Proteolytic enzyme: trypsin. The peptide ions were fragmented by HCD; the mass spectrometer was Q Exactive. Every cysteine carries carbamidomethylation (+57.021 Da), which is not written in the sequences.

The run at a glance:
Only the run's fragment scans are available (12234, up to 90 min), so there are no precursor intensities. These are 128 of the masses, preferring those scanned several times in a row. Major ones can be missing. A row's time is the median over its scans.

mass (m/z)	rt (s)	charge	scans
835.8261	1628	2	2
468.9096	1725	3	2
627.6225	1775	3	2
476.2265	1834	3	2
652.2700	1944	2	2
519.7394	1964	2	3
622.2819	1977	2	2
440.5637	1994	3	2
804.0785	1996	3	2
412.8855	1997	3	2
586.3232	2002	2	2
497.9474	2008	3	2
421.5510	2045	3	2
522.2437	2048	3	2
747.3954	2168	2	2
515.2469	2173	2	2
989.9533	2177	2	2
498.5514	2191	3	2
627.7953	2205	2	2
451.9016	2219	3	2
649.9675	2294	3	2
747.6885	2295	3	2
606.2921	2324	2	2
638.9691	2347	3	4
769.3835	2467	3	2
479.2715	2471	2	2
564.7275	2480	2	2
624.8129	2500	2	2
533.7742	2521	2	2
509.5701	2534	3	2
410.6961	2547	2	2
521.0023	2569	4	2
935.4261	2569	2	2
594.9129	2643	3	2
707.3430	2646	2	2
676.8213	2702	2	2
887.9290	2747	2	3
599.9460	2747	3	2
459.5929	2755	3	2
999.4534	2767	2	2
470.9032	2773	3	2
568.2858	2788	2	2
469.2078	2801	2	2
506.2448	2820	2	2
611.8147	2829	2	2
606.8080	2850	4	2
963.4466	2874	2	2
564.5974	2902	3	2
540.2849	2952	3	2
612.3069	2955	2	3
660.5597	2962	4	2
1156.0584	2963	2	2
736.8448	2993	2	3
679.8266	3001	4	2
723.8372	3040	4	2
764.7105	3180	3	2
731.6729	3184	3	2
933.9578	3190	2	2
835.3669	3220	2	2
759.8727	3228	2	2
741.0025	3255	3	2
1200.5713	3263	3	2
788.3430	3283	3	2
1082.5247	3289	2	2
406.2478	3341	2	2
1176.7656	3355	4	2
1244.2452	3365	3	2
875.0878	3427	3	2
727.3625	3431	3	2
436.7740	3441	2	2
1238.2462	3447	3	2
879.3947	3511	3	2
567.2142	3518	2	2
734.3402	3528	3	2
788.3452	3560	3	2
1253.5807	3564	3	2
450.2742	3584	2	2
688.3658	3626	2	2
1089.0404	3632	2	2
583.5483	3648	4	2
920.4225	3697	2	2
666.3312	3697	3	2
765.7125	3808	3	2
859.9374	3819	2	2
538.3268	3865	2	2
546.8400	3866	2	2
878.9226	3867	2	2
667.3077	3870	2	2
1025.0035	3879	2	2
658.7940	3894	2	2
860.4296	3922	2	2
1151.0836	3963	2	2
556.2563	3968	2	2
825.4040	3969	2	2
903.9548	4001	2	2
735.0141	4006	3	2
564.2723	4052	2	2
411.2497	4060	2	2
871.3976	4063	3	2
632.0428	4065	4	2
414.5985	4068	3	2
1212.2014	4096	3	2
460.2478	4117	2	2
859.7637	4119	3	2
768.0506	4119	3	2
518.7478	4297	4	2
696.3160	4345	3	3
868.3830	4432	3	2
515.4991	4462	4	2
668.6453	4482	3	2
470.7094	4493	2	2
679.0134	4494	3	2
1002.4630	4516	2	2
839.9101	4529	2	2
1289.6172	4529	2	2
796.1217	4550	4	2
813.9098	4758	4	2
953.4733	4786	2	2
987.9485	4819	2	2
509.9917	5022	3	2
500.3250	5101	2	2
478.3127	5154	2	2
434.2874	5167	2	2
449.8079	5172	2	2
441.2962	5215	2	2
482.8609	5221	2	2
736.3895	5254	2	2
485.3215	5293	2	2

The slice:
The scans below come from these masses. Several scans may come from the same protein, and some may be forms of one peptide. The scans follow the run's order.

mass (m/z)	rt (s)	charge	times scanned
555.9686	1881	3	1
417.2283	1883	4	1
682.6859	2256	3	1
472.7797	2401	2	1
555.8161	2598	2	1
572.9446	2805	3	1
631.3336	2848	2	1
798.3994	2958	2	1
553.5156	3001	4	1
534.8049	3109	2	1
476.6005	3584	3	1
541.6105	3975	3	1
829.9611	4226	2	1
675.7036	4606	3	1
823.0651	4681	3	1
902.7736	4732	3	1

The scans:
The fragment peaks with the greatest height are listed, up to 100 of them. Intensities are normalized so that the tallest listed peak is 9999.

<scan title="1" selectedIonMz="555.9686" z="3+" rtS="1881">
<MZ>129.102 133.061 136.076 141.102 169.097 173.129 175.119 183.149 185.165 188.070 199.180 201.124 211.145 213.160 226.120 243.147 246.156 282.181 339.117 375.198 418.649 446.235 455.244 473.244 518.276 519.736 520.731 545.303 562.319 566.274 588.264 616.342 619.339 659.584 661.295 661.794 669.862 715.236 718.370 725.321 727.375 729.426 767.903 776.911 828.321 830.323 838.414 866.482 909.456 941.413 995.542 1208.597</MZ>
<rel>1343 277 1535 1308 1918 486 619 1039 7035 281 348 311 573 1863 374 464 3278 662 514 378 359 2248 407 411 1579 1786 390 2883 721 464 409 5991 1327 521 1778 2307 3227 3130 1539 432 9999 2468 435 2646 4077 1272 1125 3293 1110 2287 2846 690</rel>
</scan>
Proposed sequence: IVDTNKEHLAVAEAR
Conf.: 0.99
Identified fragments:
175.12	y1+
185.17	a2+
213.16	b2+
243.15	internal-NK
246.16	y2+
375.20	y3+
446.24	y4+
518.28	y14+++
545.30	y5+
562.32	y10++
616.34	y6+
619.34	y11++
669.86	y12++
718.37	y13-H2O++
727.38	y13++
729.43	y7+
767.90	y14-H2O++
776.91	y14++
866.48	y8+
995.54	y9+

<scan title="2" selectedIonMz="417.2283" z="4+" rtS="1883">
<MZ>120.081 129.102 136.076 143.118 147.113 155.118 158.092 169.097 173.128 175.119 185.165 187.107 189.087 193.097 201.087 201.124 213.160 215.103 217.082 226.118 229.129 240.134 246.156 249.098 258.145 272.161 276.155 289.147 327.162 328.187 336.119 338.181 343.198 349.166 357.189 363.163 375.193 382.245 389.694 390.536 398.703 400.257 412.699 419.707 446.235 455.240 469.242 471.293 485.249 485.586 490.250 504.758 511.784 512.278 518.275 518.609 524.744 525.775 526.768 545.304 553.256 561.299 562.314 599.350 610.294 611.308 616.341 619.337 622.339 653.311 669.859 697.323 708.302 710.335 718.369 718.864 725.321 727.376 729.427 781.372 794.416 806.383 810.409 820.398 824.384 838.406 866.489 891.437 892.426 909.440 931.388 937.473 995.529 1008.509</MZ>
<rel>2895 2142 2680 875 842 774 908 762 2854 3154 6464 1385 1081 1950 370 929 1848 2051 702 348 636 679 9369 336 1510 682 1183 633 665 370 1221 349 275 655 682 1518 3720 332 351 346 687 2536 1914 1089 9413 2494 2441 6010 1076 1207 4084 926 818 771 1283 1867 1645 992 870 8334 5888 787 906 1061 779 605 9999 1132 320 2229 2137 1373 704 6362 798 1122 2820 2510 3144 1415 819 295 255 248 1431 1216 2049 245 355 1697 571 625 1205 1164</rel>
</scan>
Same neutral mass as scan 1, in a different charge state and at about the same time. Shared peaks include that scan's y7+, y8+, y9+, y10++, y11++, y12++, y13++ and y14+++.
Proposed sequence: IVDTNKEHLAVAEAR
Conf.: 0.99
Identified fragments:
158.09	y1-NH3+
175.12	y1+
185.17	a2+
187.11	internal-VD-CO
189.09	internal-DT-CO
201.09	internal-AE
213.16	b2+
215.10	internal-VD
217.08	internal-DT
229.13	y2-NH3+
240.13	internal-KE-H2O
246.16	y2+
258.15	internal-KE
328.19	b3+
357.19	y3-H2O+
446.24	y4+
469.24	b8++
485.25	y13+++
485.59	y13+++ isotope
518.28	y14+++
518.61	y14+++ isotope
525.78	b9++
545.30	y5+
561.30	b10++
562.31	y10++
616.34	y6+
619.34	y11++
669.86	y12++
718.37	y13-H2O++
718.86	y13-NH3++
727.38	y13++
729.43	y7+
866.49	y8+
937.47	b8+
995.53	y9+

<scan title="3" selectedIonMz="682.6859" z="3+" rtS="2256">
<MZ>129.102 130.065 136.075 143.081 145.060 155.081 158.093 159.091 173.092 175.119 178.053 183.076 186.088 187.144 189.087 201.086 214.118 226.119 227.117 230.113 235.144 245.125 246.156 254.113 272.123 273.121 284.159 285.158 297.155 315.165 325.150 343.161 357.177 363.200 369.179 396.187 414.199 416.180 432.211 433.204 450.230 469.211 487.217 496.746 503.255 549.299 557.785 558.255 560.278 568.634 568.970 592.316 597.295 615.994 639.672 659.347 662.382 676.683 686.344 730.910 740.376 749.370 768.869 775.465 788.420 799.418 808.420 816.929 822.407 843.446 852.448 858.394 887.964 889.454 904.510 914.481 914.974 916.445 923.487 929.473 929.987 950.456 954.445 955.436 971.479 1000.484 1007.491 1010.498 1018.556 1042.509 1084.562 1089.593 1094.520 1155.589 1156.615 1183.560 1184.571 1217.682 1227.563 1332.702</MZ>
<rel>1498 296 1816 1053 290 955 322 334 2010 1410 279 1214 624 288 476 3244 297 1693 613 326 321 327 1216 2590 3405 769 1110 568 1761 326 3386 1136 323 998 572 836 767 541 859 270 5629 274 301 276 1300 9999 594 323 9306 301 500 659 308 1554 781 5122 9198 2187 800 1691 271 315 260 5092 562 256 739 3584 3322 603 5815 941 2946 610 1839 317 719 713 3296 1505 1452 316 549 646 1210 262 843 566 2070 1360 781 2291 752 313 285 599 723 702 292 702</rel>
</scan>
Proposed sequence: EAAAAGDKDKANELLVSTSR
Conf.: 0.99
Identified fragments:
143.08	internal-AA
158.09	y1-NH3+
173.09	a2+
175.12	y1+
183.08	b2-H2O+
186.09	internal-AN
189.09	internal-ST
201.09	b2+
214.12	internal-AAA
245.13	y2-NH3+
254.11	b3-H2O+
272.12	b3+
285.16	internal-AAAA
315.17	a4+
325.15	b4-H2O+
343.16	b4+
357.18	internal-NEL
363.20	y3+
396.19	b5-H2O+
414.20	b5+
416.18	internal-GDKD
433.20	y4-NH3+
450.23	y4+
549.30	y5+
592.32	y17+++
615.99	y18+++
639.67	y19+++
662.38	y6+
676.68	parent-H2O+++
730.91	y13++
740.38	b15-H2O++
775.47	y7+
788.42	y14++
808.42	y15-NH3++
816.93	y15++
843.45	y16-H2O++
852.45	y16++
887.96	y17++
904.51	y8+
914.48	y18-H2O++
914.97	y18-NH3++
923.49	y18++
1010.50	b11-H2O+
1018.56	y9+
1089.59	y10+
1217.68	y11+
1332.70	y12+

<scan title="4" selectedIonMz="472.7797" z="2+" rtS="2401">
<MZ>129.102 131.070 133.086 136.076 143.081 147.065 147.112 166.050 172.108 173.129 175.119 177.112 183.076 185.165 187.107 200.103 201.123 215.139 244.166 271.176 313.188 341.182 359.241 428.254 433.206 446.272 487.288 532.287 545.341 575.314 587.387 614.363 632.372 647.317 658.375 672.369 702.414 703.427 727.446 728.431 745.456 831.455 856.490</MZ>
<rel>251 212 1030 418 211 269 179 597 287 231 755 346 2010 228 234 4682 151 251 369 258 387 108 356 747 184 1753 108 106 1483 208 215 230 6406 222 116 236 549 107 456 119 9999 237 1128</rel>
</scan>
Proposed sequence: AQLSVSAIR
Conf.: 0.99
Identified fragments:
172.11	a2+
173.13	internal-LS-CO
175.12	y1+
183.08	b2-NH3+
187.11	internal-SV
200.10	b2+
201.12	internal-LS
271.18	y2-NH3+
313.19	b3+
359.24	y3+
446.27	y4+
545.34	y5+
614.36	y6-H2O+
632.37	y6+
727.45	y7-H2O+
728.43	y7-NH3+
745.46	y7+
856.49	y8-NH3+

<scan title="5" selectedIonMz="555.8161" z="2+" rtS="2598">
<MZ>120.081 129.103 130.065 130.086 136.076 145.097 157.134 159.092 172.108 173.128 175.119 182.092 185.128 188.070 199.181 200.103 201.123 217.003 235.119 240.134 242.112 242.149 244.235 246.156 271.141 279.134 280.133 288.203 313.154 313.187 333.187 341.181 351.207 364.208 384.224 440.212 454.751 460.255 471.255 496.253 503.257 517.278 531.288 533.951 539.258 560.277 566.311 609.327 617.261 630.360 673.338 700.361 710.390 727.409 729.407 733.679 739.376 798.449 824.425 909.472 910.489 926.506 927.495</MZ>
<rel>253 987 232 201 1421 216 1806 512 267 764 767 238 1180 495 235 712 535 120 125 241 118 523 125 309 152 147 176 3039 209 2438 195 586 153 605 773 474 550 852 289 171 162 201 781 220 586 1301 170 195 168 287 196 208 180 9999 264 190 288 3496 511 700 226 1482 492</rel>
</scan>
Proposed sequence: ALQAPVAGDLR
Conf.: 0.99
Identified fragments:
157.13	a2+
172.11	internal-QA-CO
175.12	y1+
185.13	b2+
200.10	internal-QA
242.15	internal-LQ
288.20	y2+
313.19	b3+
364.21	y7++
384.22	b4+
440.21	internal-PVAGD
454.75	y9-H2O++
460.26	y4+
531.29	y5+
630.36	y6+
727.41	y7+
798.45	y8+
909.47	y9-NH3+
926.51	y9+

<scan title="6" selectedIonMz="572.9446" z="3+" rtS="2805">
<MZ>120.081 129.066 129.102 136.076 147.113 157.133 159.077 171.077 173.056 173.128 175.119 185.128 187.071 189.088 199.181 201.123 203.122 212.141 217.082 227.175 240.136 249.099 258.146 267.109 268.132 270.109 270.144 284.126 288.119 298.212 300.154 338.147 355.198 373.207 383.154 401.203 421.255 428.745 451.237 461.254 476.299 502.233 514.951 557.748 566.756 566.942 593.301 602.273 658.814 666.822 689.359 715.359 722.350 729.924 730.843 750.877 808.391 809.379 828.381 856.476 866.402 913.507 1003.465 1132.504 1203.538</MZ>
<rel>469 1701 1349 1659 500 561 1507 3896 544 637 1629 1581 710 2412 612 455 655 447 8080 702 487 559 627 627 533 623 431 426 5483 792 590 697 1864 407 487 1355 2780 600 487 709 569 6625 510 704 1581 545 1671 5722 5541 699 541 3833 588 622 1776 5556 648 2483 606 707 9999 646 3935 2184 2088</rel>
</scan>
Proposed sequence: TDALIAEHGSEGDFVR
Conf.: 0.99
Identified fragments:
120.08	immonium F
157.13	internal-AL-CO
159.08	internal-DA-CO
173.06	internal-GD
175.12	y1+
185.13	internal-AL
187.07	internal-DA
189.09	a2+
199.18	internal-LI-CO
217.08	b2+
227.18	internal-LI
249.10	internal-EH-H2O
267.11	internal-EH
270.11	b3-H2O+
288.12	b3+
298.21	internal-ALI
300.15	internal-DAL
338.15	internal-AEH
373.21	a4+
401.20	b4+
421.26	y3+
502.23	y9++
557.75	y10-H2O++
566.76	y10++
566.94	parent-H2O+++
593.30	y5+
602.27	y11++
658.81	y12++
715.36	y13++
722.35	y6+
750.88	y14++
808.39	y15++
809.38	y7+
866.40	y8+
1003.47	y9+
1132.50	y10+
1203.54	y11+

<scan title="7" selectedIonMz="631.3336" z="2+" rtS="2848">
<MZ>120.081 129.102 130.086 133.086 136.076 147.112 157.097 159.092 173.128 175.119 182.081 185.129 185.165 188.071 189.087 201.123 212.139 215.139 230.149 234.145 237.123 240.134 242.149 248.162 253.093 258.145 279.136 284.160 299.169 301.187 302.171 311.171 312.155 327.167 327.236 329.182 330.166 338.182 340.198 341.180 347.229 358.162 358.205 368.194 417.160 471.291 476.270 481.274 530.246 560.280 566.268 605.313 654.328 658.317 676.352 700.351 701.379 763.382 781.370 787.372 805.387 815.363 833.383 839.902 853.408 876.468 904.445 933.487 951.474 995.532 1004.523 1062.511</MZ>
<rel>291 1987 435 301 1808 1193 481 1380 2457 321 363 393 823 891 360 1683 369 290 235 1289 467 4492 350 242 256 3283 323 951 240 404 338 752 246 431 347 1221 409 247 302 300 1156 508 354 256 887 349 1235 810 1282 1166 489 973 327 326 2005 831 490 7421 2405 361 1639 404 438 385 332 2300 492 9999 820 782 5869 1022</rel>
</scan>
Proposed sequence: GSLAGLSAEEISK
Conf.: 0.99
Identified fragments:
129.10	y1-H2O+
130.09	y1-NH3+
147.11	y1+
173.13	internal-SL-CO
185.13	internal-LA
201.12	internal-SL
230.15	a3+
234.15	y2+
240.13	b3-H2O+
242.15	internal-LAG
258.15	b3+
301.19	a4+
311.17	b4-H2O+
329.18	b4+
330.17	y6-NH3++
347.23	y3+
368.19	b5-H2O+
417.16	internal-SAEE
476.27	y4+
481.27	b6-H2O+
605.31	y5+
676.35	y6+
763.38	y7+
876.47	y8+
933.49	y9+
1004.52	y10+

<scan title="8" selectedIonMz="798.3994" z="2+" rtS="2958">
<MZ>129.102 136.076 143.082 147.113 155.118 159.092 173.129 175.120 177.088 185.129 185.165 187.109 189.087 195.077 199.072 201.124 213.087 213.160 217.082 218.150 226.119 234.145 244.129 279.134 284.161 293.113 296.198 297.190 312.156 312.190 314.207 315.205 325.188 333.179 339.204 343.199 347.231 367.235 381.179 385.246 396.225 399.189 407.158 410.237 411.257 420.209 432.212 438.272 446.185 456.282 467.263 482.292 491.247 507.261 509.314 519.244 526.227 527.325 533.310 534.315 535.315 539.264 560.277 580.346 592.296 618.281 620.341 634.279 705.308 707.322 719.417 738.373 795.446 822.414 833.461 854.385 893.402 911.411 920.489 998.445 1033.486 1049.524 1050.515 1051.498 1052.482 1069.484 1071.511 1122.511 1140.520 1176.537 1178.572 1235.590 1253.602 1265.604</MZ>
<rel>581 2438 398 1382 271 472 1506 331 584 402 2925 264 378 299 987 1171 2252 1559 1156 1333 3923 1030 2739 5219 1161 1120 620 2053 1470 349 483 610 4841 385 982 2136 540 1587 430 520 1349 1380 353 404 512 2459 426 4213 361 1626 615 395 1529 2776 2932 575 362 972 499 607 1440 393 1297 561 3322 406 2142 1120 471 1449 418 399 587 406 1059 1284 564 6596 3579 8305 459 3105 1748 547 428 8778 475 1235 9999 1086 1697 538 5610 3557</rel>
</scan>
Proposed sequence: AATVLAASGFDTASDAK
Conf.: 0.99
Identified fragments:
129.10	y1-H2O+
143.08	b2+
147.11	y1+
185.13	internal-LA
185.17	internal-VL-CO
189.09	internal-DT-CO
199.07	internal-DT-H2O
201.12	y2-NH3+
213.16	internal-VL
217.08	internal-DT
218.15	y2+
226.12	b3-H2O+
244.13	b3+
296.20	internal-TVL-H2O
314.21	internal-TVL
315.21	a4+
325.19	b4-H2O+
333.18	y3+
343.20	b4+
385.25	internal-ATVL
407.16	internal-SGFD
420.21	y4+
438.27	b5-H2O+
456.28	b5+
491.25	y5+
509.31	b6-H2O+
527.33	b6+
580.35	b7-H2O+
592.30	y6+
707.32	y7+
854.39	y8+
893.40	y9-H2O+
911.41	y9+
998.45	y10+
1069.48	y11+
1122.51	y12-H2O+
1140.52	y12+
1235.59	y13-H2O+
1253.60	y13+

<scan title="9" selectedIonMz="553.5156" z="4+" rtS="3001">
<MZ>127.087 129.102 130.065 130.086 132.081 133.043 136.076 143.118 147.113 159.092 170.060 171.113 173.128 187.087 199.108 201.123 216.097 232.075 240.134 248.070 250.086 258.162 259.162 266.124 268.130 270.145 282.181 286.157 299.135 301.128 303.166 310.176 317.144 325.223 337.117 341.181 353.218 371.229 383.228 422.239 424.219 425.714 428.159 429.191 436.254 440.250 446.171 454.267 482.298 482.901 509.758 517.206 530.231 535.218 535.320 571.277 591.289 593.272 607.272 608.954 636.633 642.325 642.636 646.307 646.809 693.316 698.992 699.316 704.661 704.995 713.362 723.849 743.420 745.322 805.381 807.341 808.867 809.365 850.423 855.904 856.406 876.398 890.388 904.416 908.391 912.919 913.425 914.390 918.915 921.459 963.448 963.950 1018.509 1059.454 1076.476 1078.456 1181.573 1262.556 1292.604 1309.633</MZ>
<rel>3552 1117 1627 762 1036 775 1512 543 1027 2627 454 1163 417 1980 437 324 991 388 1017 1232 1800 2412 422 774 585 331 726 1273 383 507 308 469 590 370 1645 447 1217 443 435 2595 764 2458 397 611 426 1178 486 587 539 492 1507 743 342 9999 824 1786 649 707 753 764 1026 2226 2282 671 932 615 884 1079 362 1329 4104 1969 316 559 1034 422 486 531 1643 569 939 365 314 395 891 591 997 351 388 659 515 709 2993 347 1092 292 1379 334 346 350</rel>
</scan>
Proposed sequence: VWTNTYHQYPAHAAFGGYK
Conf.: 0.99
Identified fragments:
129.10	y1-H2O+
130.09	y1-NH3+
136.08	immonium Y
147.11	y1+
159.09	immonium W
258.16	a2+
286.16	b2+
299.14	internal-TNT-H2O
310.18	y2+
317.14	internal-TNT
424.22	y4+
425.71	y8++
429.19	internal-YHQ
482.90	y13+++
509.76	y10++
591.29	y11++
608.95	y16+++
642.33	y6+
642.64	y17+++
646.81	y12-NH3++
704.66	y18+++
713.36	y7+
723.85	y13++
805.38	y14++
850.42	y8+
855.90	y15++
856.41	y15++ isotope
912.92	y16++
913.43	y16++ isotope
921.46	y9+
963.45	y17++
963.95	y17++ isotope
1018.51	y10+
1181.57	y11+
1292.60	y12-NH3+
1309.63	y12+

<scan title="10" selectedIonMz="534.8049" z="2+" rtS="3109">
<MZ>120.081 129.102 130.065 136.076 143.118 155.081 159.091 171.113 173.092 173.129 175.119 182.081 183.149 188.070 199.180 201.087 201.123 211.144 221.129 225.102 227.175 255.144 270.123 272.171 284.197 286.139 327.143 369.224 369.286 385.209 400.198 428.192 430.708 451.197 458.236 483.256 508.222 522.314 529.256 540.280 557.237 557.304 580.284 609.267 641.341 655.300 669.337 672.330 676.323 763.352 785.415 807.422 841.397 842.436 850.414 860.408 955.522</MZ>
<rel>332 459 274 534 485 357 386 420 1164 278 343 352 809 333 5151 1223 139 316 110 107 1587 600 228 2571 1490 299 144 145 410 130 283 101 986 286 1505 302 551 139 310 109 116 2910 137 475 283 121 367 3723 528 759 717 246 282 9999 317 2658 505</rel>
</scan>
Proposed sequence: LIGIDVGEPR
Conf.: 0.99
Identified fragments:
143.12	internal-IG-CO
171.11	internal-IG
175.12	y1+
199.18	a2+
227.18	b2+
255.14	y2-NH3+
272.17	y2+
284.20	b3+
286.14	internal-GID
385.21	internal-GIDV
458.24	y4+
540.28	y5-NH3+
557.30	y5+
655.30	y6-NH3+
672.33	y6+
785.42	y7+
842.44	y8+
955.52	y9+

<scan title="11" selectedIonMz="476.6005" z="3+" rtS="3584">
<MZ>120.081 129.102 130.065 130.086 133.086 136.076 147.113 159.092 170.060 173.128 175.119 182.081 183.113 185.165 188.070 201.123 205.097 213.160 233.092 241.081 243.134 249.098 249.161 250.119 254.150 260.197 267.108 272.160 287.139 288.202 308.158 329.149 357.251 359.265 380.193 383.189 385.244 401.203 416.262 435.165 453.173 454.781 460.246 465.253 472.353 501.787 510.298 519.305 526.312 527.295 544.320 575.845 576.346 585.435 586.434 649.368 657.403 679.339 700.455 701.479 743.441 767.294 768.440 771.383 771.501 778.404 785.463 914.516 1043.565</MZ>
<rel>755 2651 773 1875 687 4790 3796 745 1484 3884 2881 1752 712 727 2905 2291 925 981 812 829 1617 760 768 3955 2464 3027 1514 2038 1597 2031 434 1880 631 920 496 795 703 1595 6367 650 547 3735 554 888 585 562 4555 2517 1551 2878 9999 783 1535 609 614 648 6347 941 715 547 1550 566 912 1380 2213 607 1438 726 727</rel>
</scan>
Proposed sequence: NYIEHADLLVIK
Conf.: 0.99
Identified fragments:
129.10	y1-H2O+
130.09	y1-NH3+
136.08	immonium Y
147.11	y1+
250.12	a2+
260.20	y2+
329.15	b5++
359.27	y3+
380.19	internal-IEH
453.17	internal-EHAD
454.78	y8++
472.35	y4+
510.30	y9-H2O++
519.31	y9++
575.85	y10++
585.44	y5+
700.46	y6+
771.50	y7+

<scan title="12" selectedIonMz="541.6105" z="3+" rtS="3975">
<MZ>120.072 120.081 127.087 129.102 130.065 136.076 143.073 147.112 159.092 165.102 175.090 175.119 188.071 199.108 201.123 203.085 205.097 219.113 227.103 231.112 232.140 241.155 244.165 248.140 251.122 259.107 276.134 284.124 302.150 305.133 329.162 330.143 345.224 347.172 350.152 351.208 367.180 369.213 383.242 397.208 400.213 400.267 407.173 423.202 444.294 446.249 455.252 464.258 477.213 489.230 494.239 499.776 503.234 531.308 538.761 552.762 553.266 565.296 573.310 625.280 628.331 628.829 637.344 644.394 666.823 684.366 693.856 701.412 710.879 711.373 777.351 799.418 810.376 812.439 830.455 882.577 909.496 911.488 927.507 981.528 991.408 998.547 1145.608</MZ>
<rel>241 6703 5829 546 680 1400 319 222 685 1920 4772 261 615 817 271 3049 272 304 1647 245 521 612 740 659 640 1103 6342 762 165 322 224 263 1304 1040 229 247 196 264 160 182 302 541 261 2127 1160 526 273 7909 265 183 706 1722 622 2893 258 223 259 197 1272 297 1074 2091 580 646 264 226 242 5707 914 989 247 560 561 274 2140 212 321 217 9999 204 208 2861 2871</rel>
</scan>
Proposed sequence: AMFQFAPEGIMRPK
Conf.: 0.99
Identified fragments:
120.08	immonium F
129.10	y1-H2O+
147.11	y1+
175.09	a2+
199.11	internal-PE-CO
203.09	b2+
219.11	internal-FA
227.10	internal-PE
244.17	y2+
248.14	internal-FQ-CO
276.13	internal-FQ
284.12	internal-PEG
347.17	internal-QFA
350.15	b3+
351.21	y6++
383.24	y3-NH3+
397.21	internal-PEGI
400.27	y3+
407.17	internal-MFQ
423.20	internal-FQF
455.25	y8-H2O++
464.26	y8++
494.24	internal-FQFA
499.78	y9++
531.31	y4+
573.31	y10++
625.28	b5+
628.33	y11-H2O++
628.83	y11-NH3++
637.34	y11++
644.39	y5+
701.41	y6+
710.88	y12++
812.44	y7-H2O+
830.46	y7+
909.50	y8-H2O+
927.51	y8+
998.55	y9+
1145.61	y10+

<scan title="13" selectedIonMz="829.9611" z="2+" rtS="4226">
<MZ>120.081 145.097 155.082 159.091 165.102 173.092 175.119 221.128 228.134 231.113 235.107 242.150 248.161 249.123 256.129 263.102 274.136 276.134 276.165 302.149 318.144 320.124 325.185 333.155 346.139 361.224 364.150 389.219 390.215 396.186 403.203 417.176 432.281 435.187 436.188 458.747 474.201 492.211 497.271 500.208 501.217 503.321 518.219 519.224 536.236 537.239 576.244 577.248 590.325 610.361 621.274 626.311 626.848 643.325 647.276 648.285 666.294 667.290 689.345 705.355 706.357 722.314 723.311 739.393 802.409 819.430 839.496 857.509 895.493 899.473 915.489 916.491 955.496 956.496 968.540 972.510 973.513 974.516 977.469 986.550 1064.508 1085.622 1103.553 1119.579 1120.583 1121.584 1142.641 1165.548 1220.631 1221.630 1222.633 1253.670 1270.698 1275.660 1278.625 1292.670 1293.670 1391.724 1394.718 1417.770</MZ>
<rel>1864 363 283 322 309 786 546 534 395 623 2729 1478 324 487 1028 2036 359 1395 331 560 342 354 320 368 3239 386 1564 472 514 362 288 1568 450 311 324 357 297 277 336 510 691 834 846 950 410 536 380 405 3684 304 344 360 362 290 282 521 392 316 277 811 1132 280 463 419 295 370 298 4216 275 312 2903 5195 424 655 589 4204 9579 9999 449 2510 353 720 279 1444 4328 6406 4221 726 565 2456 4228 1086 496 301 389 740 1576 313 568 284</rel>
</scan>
Proposed sequence: AGIFQGVEPSAVAALTK
Conf.: 0.99
Identified fragments:
120.08	immonium F
242.15	b3+
248.16	y2+
361.22	a4+
389.22	b4+
432.28	y4+
503.32	y5+
626.85	y13-H2O++
802.41	b8+
839.50	y9-H2O+
857.51	y9+
968.54	y10-H2O+
986.55	y10+
1085.62	y11+
1142.64	y12+
1253.67	y13-NH3+
1270.70	y13+
1417.77	y14+

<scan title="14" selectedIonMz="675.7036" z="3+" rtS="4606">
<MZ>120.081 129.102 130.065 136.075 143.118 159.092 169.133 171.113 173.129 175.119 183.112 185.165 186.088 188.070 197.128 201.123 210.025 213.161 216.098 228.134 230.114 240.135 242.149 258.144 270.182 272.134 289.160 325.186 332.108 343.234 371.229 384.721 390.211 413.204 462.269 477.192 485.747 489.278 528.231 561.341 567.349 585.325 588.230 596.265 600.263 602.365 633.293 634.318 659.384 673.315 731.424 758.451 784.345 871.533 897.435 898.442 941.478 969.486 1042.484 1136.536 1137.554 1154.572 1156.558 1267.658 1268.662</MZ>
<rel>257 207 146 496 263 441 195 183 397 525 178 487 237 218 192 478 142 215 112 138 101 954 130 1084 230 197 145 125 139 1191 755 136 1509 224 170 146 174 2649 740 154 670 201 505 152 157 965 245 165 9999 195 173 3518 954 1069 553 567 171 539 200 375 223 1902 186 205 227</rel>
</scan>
Proposed sequence: ISGLPVTDDAGQLVGIVTNR
Conf.: 0.99
Identified fragments:
143.12	internal-GL-CO
169.13	internal-PV-CO
171.11	internal-GL
173.13	a2+
175.12	y1+
183.11	b2-H2O+
185.17	internal-LV-CO
186.09	internal-GQ
197.13	internal-PV
201.12	b2+
213.16	internal-LV
216.10	internal-TN
240.14	b3-H2O+
242.15	internal-QL
258.14	b3+
270.18	internal-LVG
272.13	y2-NH3+
289.16	y2+
332.11	internal-TDD
343.23	a4+
371.23	b4+
390.21	y3+
413.20	internal-PVTD
489.28	y4+
528.23	internal-PVTDD
567.35	b6+
602.37	y5+
659.38	y6+
758.45	y7+
871.53	y8+
898.44	b9+
969.49	b10+
1137.55	b12-NH3+
1154.57	b12+
1267.66	b13+
1268.66	b13+ isotope

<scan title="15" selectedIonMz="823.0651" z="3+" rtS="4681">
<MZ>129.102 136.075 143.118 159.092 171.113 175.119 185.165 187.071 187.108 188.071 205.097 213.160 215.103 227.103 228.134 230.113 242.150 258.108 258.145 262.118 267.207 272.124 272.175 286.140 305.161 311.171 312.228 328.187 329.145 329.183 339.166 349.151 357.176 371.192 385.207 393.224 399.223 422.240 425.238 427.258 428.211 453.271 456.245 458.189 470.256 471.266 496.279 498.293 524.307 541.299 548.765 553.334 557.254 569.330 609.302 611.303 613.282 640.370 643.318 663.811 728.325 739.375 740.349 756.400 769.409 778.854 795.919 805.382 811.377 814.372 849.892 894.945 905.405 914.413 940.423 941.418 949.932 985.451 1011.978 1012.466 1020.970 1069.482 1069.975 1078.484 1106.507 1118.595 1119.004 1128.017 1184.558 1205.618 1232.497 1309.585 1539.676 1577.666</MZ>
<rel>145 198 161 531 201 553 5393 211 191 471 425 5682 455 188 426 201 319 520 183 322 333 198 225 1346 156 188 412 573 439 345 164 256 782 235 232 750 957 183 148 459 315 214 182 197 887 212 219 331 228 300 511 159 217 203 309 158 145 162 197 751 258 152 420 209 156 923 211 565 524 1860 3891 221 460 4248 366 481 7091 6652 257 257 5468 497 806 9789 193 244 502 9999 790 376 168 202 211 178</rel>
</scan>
Proposed sequence: VLVDAAAEAATETEREAMSEAFR
Conf.: 0.99
Identified fragments:
175.12	y1+
185.17	a2+
187.07	internal-DA
187.11	internal-VD-CO
213.16	b2+
215.10	internal-VD
258.11	internal-DAA
272.12	internal-AAE
286.14	internal-VDA
305.16	y2-NH3+
312.23	b3+
328.19	internal-LVD
329.15	internal-DAAA
357.18	internal-VDAA
393.22	y3+
399.22	internal-LVDA
427.26	b4+
498.29	b5+
548.77	y9++
569.33	b6+
609.30	y5+
613.28	y10++
640.37	b7+
663.81	y11++
728.33	y12++
769.41	b8+
778.85	y13++
811.38	y7+
814.37	y14++
849.89	y15++
905.41	y16-H2O++
914.41	y16++
940.42	y8+
941.42	y17-NH3++
949.93	y17++
985.45	y18++
1020.97	y19++
1069.48	y20-H2O++
1069.98	y20-NH3++
1078.48	y20++
1119.00	y21-H2O++
1128.02	y21++
1184.56	y22++
1309.59	y11-NH3+
1539.68	y13-NH3+

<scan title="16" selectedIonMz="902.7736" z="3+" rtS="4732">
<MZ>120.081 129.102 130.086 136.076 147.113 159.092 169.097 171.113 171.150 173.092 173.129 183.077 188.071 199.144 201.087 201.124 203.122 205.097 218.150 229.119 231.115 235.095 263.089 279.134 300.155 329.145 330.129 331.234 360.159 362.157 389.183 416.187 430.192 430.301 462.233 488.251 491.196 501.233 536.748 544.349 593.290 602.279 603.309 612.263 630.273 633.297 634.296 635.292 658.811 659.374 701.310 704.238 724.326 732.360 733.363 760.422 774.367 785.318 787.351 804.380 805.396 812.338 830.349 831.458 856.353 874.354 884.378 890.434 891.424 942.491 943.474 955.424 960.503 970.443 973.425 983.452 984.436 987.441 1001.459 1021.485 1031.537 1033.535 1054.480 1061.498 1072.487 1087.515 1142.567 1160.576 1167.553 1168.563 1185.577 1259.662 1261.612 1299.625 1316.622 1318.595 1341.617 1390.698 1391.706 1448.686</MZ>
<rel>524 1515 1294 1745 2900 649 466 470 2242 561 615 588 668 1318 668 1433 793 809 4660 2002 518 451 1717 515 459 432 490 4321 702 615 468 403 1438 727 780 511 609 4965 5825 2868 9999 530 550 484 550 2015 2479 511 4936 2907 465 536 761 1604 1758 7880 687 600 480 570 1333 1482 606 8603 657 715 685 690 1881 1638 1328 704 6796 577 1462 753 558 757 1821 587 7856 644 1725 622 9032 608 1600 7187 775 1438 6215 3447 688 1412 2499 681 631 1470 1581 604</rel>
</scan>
Proposed sequence: VVSGSGDNADVAIMMVEAEATDNVIAK
Conf.: 0.99
Identified fragments:
129.10	y1-H2O+
130.09	y1-NH3+
147.11	y1+
171.11	internal-VA
171.15	a2+
173.09	internal-AT
183.08	internal-EA-H2O
199.14	b2+
201.09	internal-EA
201.12	y2-NH3+
203.12	internal-MV-CO
218.15	y2+
229.12	internal-VE
231.12	internal-MV
235.10	internal-MM-CO
263.09	internal-MM
300.16	internal-VEA
329.15	internal-DNV
330.13	internal-EAE
331.23	y3+
360.16	internal-MVE
362.16	internal-MMV
430.19	internal-TDNV
430.30	y4+
544.35	y5+
602.28	b7+
659.37	y6+
760.42	y7+
787.35	b9+
831.46	y8+
884.38	b10-H2O+
942.49	y9-H2O+
943.47	y9-NH3+
960.50	y9+
983.45	b11-H2O+
984.44	b11-NH3+
1001.46	b11+
1031.54	y10+
1054.48	b12-H2O+
1072.49	b12+
1142.57	y11-H2O+
1160.58	y11+
1185.58	b13+
1316.62	b14+
1390.70	y13+
1391.71	y13+ isotope

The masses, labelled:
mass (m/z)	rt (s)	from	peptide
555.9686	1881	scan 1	IVDTNKEHLAVAEAR
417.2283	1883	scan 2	IVDTNKEHLAVAEAR
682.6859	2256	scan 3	EAAAAGDKDKANELLVSTSR
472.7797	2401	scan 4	AQLSVSAIR
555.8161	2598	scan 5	ALQAPVAGDLR
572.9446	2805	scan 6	TDALIAEHGSEGDFVR
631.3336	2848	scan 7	GSLAGLSAEEISK
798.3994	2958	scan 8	AATVLAASGFDTASDAK
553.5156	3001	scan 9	VWTNTYHQYPAHAAFGGYK
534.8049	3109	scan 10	LIGIDVGEPR
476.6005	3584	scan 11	NYIEHADLLVIK
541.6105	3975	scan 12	AMFQFAPEGIMRPK
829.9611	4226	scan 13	AGIFQGVEPSAVAALTK
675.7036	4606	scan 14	ISGLPVTDDAGQLVGIVTNR
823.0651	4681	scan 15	VLVDAAAEAATETEREAMSEAFR
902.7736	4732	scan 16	VVSGSGDNADVAIMMVEAEATDNVIAK